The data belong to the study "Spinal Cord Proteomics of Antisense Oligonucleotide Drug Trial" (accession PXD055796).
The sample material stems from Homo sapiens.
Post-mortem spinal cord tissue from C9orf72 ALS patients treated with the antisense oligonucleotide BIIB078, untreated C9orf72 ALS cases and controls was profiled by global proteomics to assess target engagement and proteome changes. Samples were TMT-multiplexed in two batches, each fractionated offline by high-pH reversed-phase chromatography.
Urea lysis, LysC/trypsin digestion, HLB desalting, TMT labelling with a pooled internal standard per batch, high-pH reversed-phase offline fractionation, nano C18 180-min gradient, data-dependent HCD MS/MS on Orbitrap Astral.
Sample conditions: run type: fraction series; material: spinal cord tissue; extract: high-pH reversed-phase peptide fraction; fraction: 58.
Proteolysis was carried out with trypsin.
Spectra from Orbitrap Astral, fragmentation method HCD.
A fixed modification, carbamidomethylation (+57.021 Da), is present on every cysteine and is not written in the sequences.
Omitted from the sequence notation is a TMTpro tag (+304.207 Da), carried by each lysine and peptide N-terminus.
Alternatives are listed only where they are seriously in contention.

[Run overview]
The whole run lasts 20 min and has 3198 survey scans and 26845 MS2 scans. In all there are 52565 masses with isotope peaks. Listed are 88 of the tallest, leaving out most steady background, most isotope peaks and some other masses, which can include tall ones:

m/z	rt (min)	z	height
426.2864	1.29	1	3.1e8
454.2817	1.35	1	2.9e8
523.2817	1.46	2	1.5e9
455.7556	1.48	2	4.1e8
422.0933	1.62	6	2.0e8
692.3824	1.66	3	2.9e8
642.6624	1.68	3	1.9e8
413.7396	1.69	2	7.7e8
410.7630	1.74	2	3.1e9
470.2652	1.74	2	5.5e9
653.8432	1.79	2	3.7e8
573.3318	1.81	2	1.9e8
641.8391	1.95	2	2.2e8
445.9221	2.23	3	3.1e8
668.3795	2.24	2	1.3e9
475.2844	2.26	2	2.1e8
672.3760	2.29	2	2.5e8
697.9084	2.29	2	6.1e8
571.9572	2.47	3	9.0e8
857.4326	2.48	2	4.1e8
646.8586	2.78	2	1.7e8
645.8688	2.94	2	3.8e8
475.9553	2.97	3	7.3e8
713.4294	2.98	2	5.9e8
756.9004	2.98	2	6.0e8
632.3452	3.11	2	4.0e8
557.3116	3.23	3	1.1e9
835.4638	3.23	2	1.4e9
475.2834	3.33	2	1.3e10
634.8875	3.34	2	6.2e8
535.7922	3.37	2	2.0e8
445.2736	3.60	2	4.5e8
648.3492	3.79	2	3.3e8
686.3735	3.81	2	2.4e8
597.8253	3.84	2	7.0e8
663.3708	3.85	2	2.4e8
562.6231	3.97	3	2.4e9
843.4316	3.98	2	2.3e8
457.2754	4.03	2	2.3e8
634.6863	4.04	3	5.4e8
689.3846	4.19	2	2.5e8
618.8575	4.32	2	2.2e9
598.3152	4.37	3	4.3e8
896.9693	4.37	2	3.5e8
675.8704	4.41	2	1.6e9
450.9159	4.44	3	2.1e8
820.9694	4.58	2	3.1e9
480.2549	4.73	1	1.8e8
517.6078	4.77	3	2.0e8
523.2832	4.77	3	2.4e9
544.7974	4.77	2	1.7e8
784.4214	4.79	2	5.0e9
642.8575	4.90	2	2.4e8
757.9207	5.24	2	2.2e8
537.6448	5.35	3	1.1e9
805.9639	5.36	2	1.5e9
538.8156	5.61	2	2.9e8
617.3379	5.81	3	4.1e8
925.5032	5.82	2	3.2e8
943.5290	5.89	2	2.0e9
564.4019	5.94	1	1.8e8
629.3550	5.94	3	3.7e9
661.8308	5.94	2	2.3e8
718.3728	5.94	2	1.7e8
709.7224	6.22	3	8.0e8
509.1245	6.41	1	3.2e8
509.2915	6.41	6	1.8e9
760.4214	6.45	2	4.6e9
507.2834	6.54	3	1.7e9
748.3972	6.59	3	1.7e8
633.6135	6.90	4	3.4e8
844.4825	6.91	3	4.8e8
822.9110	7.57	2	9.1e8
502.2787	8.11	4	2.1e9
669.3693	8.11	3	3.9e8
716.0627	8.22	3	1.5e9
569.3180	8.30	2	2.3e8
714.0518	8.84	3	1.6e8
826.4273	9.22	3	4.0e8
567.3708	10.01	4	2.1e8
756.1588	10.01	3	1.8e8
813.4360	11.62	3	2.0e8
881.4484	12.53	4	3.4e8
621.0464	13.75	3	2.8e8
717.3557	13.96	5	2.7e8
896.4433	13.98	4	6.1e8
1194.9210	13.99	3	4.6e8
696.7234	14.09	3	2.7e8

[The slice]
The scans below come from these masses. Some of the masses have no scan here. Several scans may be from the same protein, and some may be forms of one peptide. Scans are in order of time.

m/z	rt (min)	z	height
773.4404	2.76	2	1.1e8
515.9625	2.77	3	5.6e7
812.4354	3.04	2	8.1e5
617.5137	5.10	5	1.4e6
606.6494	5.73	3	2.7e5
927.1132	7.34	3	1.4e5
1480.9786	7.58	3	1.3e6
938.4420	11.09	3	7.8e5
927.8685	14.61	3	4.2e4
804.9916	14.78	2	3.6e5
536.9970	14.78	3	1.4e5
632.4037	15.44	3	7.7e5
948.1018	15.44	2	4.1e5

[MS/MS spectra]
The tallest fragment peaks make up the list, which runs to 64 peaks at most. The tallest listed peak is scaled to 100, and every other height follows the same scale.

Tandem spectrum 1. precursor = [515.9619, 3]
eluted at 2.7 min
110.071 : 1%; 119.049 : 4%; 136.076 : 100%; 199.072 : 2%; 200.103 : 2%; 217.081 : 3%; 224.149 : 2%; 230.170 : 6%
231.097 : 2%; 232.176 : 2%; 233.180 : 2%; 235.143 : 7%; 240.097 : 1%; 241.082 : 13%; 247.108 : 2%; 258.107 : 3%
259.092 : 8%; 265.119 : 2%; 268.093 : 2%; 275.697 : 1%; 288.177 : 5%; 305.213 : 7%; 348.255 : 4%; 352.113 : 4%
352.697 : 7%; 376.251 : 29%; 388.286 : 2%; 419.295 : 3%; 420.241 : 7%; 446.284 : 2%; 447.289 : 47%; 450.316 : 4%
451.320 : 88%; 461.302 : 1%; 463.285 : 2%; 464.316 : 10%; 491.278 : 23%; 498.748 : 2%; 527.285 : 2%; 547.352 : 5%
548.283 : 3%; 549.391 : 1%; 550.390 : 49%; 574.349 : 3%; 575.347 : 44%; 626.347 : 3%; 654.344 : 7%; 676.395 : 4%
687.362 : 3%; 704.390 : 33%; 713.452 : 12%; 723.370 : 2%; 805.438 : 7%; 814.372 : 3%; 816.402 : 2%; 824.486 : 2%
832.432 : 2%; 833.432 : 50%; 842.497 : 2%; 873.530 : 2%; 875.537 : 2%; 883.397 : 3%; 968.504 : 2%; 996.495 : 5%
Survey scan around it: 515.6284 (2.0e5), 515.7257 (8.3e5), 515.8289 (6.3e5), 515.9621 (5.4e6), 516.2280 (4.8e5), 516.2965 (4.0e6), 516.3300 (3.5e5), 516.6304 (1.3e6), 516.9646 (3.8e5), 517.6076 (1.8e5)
Putative IDs: {"AAQEEYVK": "99%"}
Protein: Fructose-bisphosphate aldolase A (ALDOA, P04075)
What each peak is:
451.320	y1 +K
550.390	y2 +V
275.697	y2^2+
713.452	y3 +Y
842.497	y4 +E
376.251	b1 +A
447.289	b2 +A
575.347	b3 +Q
704.390	b4 +E
833.432	b5 +E
996.495	b6 +Y
824.486	y4-H2O
687.362	b4-NH3
816.402	b5-NH3
348.255	a1
419.295	a2
547.352	a3
676.395	a4
805.438	a5
968.504	a6
200.103	int(AQ)
231.097	int(EE-CO)
240.097	int(QE-H2O)
241.082	int(EE-H2O)
258.107	int(QE)
259.092	int(EE)
136.076	Y immonium
305.213	whole tag

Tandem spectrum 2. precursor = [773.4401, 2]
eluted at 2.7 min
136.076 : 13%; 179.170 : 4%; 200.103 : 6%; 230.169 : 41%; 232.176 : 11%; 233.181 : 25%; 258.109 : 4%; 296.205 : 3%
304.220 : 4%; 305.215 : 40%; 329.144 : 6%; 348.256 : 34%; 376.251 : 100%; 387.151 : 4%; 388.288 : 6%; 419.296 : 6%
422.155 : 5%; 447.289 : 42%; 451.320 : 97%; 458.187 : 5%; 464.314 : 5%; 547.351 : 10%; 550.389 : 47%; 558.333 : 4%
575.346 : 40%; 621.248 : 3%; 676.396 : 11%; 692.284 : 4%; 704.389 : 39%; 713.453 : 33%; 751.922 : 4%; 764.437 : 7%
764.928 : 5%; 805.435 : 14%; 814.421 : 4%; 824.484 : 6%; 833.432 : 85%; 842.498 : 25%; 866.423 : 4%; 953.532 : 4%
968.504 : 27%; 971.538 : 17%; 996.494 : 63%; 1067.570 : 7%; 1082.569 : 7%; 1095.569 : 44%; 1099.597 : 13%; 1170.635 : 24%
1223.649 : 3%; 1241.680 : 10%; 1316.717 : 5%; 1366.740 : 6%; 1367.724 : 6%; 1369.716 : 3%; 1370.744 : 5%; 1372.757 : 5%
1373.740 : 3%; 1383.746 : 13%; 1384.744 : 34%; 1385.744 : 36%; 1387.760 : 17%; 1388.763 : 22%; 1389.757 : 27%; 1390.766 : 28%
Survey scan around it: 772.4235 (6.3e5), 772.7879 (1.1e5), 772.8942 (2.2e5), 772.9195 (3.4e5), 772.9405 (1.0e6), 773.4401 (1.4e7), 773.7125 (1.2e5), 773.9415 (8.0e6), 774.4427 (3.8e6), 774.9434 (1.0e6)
Same neutral mass as scan 1, in a different charge state and at about the same time. The peaks in common include that scan's b3, b4, b5, b6, y1, y2, y3 and y4.
Putative IDs: {"AAQEEYVK": "99%"}
Protein: Fructose-bisphosphate aldolase A (ALDOA, P04075)
What each peak is:
451.320	y1 +K
550.389	y2 +V
713.453	y3 +Y
842.498	y4 +E
971.538	y5 +E
1099.597	y6 +Q
1170.635	y7 +A
376.251	b1 +A
447.289	b2 +A
575.346	b3 +Q
704.389	b4 +E
833.432	b5 +E
996.494	b6 +Y
1095.569	b7 +V
824.484	y4-H2O
953.532	y5-H2O
1082.569	y6-NH3
348.256	a1
419.296	a2
547.351	a3
676.396	a4
805.435	a5
968.504	a6
1067.570	a7
764.437	parent-H2O^2+
764.928	parent-NH3^2+
200.103	int(AQ)
258.109	int(QE)
329.144	int(AQE)
387.151	int(QEE)
422.155	int(EEY)
458.187	int(AQEE)
136.076	Y immonium
305.215	whole tag

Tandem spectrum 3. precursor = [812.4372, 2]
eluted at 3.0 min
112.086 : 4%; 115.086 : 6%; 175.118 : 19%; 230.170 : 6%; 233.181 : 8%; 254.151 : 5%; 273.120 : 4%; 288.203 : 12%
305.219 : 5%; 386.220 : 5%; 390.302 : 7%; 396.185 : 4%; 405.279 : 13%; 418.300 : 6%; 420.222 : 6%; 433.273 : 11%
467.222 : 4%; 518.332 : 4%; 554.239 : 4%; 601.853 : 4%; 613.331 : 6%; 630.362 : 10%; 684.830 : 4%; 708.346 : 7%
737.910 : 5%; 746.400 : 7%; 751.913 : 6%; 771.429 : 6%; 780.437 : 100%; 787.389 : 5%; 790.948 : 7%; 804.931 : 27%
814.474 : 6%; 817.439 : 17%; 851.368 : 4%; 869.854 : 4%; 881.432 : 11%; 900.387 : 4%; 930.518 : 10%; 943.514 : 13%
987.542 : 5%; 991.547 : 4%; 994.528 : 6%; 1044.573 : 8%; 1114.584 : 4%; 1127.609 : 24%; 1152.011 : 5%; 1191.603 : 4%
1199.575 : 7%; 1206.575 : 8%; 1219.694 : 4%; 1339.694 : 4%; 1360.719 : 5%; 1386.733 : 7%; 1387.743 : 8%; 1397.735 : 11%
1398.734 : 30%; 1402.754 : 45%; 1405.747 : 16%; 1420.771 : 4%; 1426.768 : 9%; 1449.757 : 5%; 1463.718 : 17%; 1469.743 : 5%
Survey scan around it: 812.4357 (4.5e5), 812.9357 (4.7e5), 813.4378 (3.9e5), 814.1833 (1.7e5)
Putative IDs: {"QM(ox)TEAIGPSTIR": "99%"}
Protein: Major vault protein (MVP, Q14764)
What each peak is:
175.118	y1 +R
288.203	y2 +I
630.362	y6
814.474	y8 +AI
943.514	y9 +E
1044.573	y10 +T
1191.603	y11 +M(ox)
433.273	b1 +Q
881.432	b5
994.528	b6 +I
1449.757	b11
613.331	y6-NH3
1127.609	y11-CH4SO
746.400	b4-CH4SO
817.439	b5-CH4SO
930.518	b6-CH4SO
987.542	b7-CH4SO
405.279	a1
780.437	parent-CH4SO^2+
112.086	R-NH3 immonium

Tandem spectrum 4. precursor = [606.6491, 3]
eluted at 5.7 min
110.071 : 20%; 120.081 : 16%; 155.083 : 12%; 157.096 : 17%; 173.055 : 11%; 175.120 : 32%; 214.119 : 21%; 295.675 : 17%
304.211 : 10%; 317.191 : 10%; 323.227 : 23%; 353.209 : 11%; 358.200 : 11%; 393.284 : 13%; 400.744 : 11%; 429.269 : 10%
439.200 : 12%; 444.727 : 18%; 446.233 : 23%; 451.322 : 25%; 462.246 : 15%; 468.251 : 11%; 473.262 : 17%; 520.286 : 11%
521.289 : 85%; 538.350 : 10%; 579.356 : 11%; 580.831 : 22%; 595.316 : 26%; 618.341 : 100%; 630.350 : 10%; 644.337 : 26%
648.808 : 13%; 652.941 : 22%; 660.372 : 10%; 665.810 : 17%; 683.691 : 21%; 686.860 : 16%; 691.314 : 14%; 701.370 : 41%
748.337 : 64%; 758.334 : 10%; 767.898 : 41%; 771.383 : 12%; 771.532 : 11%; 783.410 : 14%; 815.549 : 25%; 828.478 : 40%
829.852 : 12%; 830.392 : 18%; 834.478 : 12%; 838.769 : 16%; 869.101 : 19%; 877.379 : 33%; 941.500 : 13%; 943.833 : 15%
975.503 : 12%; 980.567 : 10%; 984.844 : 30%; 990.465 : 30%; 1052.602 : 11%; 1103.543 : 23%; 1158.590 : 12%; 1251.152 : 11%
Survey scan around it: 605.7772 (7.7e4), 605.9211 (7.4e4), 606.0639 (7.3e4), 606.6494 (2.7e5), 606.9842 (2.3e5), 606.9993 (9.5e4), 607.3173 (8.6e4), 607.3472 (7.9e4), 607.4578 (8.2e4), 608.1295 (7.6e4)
Putative IDs: {"TDPPIIEGNMEAAR": "99%"}
Protein: Contactin-1 (CNTN1, Q12860)
What each peak is:
175.120	y1 +R
317.191	y3 +AA
446.233	y4 +E
691.314	y6 +NM
748.337	y7 +G
877.379	y8 +E
439.200	y8^2+
990.465	y9 +I
1103.543	y10 +I
521.289	b2 +TD
618.341	b3 +P
828.478	b5 +PI
1052.602	b7-H2O

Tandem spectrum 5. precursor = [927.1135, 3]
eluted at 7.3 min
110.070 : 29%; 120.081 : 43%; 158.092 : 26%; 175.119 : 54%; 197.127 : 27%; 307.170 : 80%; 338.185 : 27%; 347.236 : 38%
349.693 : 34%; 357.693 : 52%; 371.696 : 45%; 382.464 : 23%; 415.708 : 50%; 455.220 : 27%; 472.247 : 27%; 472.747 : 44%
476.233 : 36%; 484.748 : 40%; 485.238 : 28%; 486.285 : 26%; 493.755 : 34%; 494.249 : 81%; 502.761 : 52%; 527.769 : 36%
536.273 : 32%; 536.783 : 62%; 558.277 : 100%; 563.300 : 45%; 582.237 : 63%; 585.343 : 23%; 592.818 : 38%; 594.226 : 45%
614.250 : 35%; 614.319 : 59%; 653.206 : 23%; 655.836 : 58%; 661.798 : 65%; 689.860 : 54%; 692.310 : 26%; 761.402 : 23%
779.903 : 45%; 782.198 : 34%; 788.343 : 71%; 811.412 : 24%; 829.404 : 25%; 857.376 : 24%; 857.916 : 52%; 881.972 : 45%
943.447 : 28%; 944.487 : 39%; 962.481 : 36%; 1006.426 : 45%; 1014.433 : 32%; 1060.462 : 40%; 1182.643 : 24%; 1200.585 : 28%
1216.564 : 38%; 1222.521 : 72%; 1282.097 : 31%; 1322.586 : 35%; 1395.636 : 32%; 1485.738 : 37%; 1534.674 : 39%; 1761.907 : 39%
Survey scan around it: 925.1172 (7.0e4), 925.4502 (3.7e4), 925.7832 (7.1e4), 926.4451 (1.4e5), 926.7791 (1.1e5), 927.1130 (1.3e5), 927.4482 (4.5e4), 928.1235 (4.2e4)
Putative IDs: {"GN(deam)HESRQITQVYGFYDECLR via the M+2 peak": "25%"}
Protein: Serine/threonine-protein phosphatase 2A catalytic subunit alpha isoform (PPP2CA, P67775) (or a close relative), if the peptide is right
What each peak is:
175.119	y1 +R
692.310	y5
1222.521	y9
614.319	b3 +GN(deam)H
415.708	b5^2+ +ES
493.755	b6^2+ +R
158.092	y1-NH3
484.748	b6-H2O^2+
485.238	b6-NH3^2+
655.836	b9-H2O^2+
110.070	H immonium
120.081	F immonium

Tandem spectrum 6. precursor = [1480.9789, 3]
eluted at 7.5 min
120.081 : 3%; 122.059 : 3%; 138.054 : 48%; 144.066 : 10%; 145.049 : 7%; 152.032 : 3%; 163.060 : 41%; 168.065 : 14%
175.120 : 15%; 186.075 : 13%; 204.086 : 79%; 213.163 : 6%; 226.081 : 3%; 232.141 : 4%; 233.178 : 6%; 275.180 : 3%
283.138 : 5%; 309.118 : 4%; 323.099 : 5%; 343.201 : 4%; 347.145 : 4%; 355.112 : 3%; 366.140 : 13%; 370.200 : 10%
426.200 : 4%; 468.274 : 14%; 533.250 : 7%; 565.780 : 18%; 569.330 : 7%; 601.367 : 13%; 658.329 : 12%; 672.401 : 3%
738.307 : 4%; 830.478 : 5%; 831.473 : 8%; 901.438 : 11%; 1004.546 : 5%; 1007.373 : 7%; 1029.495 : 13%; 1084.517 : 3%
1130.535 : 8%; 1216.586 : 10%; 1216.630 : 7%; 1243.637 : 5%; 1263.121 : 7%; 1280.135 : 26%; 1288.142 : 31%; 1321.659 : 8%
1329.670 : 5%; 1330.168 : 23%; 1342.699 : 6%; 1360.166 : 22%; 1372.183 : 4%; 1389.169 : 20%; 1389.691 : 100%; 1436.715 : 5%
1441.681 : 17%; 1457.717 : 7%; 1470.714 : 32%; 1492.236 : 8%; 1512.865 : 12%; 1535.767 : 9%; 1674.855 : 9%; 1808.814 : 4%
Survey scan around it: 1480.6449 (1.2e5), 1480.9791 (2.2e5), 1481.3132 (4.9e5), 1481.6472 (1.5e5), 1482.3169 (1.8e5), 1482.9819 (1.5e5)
Putative IDs: {"YTCTAQTIVDN(HexNAc2Hex9)SSASADLVVR via the M+1 peak": "90%"}
Protein: Contactin-1 (CNTN1, Q12860)
What each peak is:
175.120	y1 +R
601.367	y5
672.401	y6 +A
830.478	y8 +AS
1004.546	y10 +SS
1674.855	y16
468.274	b1 +Y
569.330	b2 +T
901.438	b5 +CTA
1029.495	b6 +Q
1130.535	b7 +T
1243.637	b8 +I
1342.699	b9 +V
1457.717	b10 +D
1216.586	y12-NH3
658.329	y13-NH3^2+
138.054	HexNAc fragment oxonium
144.066	HexNAc fragment oxonium
168.065	HexNAc-2H2O oxonium
186.075	HexNAc-H2O oxonium
204.086	HexNAc oxonium
366.140	HexHexNAc oxonium
1288.142	Y0^2+
1389.691	Y1^2+
831.473	y8 M+1

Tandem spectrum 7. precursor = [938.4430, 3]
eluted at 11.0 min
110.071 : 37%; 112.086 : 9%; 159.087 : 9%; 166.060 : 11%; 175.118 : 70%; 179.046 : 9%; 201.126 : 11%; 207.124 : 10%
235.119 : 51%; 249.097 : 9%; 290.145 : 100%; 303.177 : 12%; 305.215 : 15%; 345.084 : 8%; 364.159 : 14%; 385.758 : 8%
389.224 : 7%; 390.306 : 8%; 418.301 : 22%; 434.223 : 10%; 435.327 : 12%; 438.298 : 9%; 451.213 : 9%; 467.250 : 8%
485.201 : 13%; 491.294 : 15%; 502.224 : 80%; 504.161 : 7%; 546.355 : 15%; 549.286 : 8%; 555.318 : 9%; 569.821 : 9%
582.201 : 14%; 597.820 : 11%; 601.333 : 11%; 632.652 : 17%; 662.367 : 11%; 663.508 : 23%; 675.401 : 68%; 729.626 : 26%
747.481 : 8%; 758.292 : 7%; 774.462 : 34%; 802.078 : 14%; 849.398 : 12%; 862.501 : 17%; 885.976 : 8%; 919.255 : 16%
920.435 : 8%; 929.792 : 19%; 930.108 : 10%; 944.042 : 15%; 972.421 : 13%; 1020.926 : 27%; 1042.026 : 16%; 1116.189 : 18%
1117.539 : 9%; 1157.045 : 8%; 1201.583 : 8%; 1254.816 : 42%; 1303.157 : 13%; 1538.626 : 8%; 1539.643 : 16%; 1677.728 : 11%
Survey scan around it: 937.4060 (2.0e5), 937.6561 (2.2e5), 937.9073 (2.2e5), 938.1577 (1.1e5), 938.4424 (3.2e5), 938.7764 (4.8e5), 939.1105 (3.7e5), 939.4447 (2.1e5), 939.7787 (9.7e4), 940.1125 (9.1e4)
Putative IDs: {"LQEVPHEGPMCDLLWSDPDDR": "90%"}
Protein: Serine/threonine-protein phosphatase 2A catalytic subunit alpha isoform (PPP2CA, P67775) (or a close relative)
What each peak is:
175.118	y1 +R
290.145	y2 +D
502.224	y4 +PD
418.301	b1 +L
546.355	b2 +Q
675.401	b3 +E
774.462	b4 +V
597.820	b8^2+
849.398	b12^2+
485.201	y4-NH3
390.306	a1
207.124	int(PH-CO)
235.119	int(PH)
364.159	int(PHE)
110.071	H immonium
112.086	R-NH3 immonium
305.215	whole tag

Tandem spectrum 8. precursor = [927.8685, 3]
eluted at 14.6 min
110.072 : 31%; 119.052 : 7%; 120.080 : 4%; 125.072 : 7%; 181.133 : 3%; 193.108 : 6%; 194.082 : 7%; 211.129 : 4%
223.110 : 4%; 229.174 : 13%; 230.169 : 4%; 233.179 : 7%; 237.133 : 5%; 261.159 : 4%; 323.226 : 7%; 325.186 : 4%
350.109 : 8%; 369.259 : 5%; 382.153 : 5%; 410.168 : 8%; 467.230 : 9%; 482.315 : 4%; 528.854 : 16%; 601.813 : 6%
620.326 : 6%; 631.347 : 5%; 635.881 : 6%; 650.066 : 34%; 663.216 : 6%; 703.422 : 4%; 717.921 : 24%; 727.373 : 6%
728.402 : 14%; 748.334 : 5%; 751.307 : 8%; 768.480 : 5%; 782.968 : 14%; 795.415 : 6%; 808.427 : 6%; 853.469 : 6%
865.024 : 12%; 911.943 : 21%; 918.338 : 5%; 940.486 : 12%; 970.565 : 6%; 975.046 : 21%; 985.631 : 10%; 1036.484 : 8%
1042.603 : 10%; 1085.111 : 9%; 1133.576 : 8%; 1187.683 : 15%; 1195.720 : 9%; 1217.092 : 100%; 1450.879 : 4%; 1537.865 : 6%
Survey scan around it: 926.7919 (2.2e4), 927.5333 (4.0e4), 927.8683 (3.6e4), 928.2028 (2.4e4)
Putative IDs: unidentified

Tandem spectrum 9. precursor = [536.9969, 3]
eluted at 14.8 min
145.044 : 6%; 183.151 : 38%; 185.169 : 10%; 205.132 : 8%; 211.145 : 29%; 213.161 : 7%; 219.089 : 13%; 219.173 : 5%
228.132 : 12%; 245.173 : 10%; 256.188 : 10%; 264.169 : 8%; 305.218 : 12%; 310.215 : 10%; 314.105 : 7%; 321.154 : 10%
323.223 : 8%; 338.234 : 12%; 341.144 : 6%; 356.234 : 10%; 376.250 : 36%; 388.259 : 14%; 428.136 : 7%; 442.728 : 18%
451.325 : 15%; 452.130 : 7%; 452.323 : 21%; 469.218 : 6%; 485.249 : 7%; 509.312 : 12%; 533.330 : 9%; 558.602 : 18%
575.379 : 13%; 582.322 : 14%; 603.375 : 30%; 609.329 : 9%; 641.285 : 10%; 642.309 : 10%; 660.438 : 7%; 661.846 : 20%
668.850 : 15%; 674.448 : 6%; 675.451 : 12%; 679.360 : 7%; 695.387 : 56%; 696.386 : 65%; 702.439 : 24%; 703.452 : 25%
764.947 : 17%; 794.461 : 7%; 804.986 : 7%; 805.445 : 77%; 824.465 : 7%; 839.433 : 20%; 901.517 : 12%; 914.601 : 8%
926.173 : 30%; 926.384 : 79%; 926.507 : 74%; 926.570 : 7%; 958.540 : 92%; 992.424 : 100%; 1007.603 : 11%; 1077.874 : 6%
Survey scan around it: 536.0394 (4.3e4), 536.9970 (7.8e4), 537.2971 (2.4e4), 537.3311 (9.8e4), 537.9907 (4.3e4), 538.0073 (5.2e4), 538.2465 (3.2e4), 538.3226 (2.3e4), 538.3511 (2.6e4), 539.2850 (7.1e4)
Putative IDs: {"ALNVLVPIFYR": "90%"}
Protein: ATP-binding cassette sub-family B member 6 (ABCB6, Q9NP58)
What each peak is:
485.249	y3 +FYR
695.387	y5 +PI
794.461	y6 +V
376.250	b1 +A
603.375	b3 +LN
702.439	b4 +V
914.601	b6 +LV
321.154	y2-NH3
575.379	a3
674.448	a4
804.986	parent^2+

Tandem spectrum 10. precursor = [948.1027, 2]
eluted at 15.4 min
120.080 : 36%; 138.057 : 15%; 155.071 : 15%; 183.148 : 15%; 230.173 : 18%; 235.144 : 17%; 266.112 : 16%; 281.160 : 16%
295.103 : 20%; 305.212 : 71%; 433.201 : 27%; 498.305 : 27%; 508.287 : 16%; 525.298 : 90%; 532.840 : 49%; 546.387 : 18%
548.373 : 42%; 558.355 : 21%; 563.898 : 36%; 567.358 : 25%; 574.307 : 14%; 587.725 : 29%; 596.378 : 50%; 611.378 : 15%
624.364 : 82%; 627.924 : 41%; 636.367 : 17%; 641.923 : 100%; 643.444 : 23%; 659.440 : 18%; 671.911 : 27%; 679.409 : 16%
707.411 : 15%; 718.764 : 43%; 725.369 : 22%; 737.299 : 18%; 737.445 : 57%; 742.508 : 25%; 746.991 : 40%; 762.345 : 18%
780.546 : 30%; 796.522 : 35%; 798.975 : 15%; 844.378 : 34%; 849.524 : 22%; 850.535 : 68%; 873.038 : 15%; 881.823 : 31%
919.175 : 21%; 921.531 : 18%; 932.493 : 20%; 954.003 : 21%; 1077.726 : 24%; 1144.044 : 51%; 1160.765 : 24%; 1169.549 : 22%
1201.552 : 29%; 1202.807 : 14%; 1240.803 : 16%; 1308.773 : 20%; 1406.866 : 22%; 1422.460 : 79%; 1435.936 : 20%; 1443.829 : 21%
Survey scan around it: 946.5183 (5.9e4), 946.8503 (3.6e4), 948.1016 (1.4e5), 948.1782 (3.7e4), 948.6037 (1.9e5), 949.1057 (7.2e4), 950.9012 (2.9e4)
Putative IDs: {"GYVIIKPLVWV": "98%"}
Protein: Serum amyloid P-component (APCS, P02743)
What each peak is:
525.298	b2 +GY
624.364	b3 +V
737.445	b4 +I
850.535	b5 +I
641.923	b6^2+ +K
746.991	b8^2+ +PL
796.522	b9^2+ +V
498.305	y4-H2O
596.378	a3
643.444	int(IKP)
305.212	whole tag

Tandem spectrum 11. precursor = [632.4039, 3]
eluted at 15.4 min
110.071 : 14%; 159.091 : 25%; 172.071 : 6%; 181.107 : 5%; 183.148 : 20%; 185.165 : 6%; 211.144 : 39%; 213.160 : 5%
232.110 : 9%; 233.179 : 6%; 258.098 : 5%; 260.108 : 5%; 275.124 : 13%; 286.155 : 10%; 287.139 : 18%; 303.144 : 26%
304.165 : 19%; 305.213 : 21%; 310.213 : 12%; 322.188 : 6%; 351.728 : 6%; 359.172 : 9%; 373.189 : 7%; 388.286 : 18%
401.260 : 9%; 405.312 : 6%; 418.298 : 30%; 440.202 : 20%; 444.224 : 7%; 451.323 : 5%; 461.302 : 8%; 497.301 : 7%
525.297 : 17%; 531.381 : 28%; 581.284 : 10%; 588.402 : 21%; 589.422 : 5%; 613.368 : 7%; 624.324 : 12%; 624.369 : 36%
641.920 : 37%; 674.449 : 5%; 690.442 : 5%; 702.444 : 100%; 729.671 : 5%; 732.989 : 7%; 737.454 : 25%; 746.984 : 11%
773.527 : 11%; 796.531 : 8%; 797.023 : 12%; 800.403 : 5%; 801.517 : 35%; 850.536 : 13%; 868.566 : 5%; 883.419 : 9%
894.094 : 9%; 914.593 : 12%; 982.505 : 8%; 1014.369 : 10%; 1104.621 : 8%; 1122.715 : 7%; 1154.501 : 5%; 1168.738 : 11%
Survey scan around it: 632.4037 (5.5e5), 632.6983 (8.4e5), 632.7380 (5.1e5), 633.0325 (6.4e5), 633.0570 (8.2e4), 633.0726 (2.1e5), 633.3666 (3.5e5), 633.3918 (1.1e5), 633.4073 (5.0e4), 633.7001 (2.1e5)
Same neutral mass as scan 10, in a different charge state and at about the same time. Recurring here: that scan's b2, b3, b4, b5, b6^2+, b8^2+ and b9^2+.
Putative IDs: {"GYVIIKPLVWV": "99%"}
Protein: Serum amyloid P-component (APCS, P02743)
What each peak is:
304.165	y2 +WV
613.368	y5 +PLV
525.297	b2 +GY
624.369	b3 +V
737.454	b4 +I
850.536	b5 +I
641.920	b6^2+ +K
690.442	b7^2+ +P
746.984	b8^2+ +L
796.531	b9^2+ +V
286.155	y2-H2O
497.301	a2
310.213	int(PLV)
159.091	W immonium
305.213	whole tag

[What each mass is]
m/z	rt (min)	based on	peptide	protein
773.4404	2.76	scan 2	AAQEEYVK	ALDOA
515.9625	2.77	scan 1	AAQEEYVK	ALDOA
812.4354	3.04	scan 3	QM(ox)TEAIGPSTIR	MVP
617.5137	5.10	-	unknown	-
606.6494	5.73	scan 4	TDPPIIEGNMEAAR	CNTN1
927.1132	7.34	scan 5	GN(deam)HESRQITQVYGFYDECLR via the M+2 peak (only a guess)	PPP2CA (or a close relative), if the peptide is right
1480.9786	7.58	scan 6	YTCTAQTIVDN(HexNAc2Hex9)SSASADLVVR via the M+1 peak	CNTN1
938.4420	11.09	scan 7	LQEVPHEGPMCDLLWSDPDDR	PPP2CA (or a close relative)
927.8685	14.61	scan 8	unknown	-
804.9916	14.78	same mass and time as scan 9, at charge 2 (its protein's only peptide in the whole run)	ALNVLVPIFYR	ABCB6 (rests on one peptide)
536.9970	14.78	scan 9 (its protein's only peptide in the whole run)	ALNVLVPIFYR	ABCB6 (rests on one peptide)
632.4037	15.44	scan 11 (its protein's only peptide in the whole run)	GYVIIKPLVWV	APCS (rests on one peptide)
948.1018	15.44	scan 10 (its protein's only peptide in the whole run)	GYVIIKPLVWV	APCS (rests on one peptide)

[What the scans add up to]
- Scans 4 and 6: 2 peptides of Contactin-1 (CNTN1, Q12860). These scans cover residues 581-601 and 654-667 of its 1018 residues.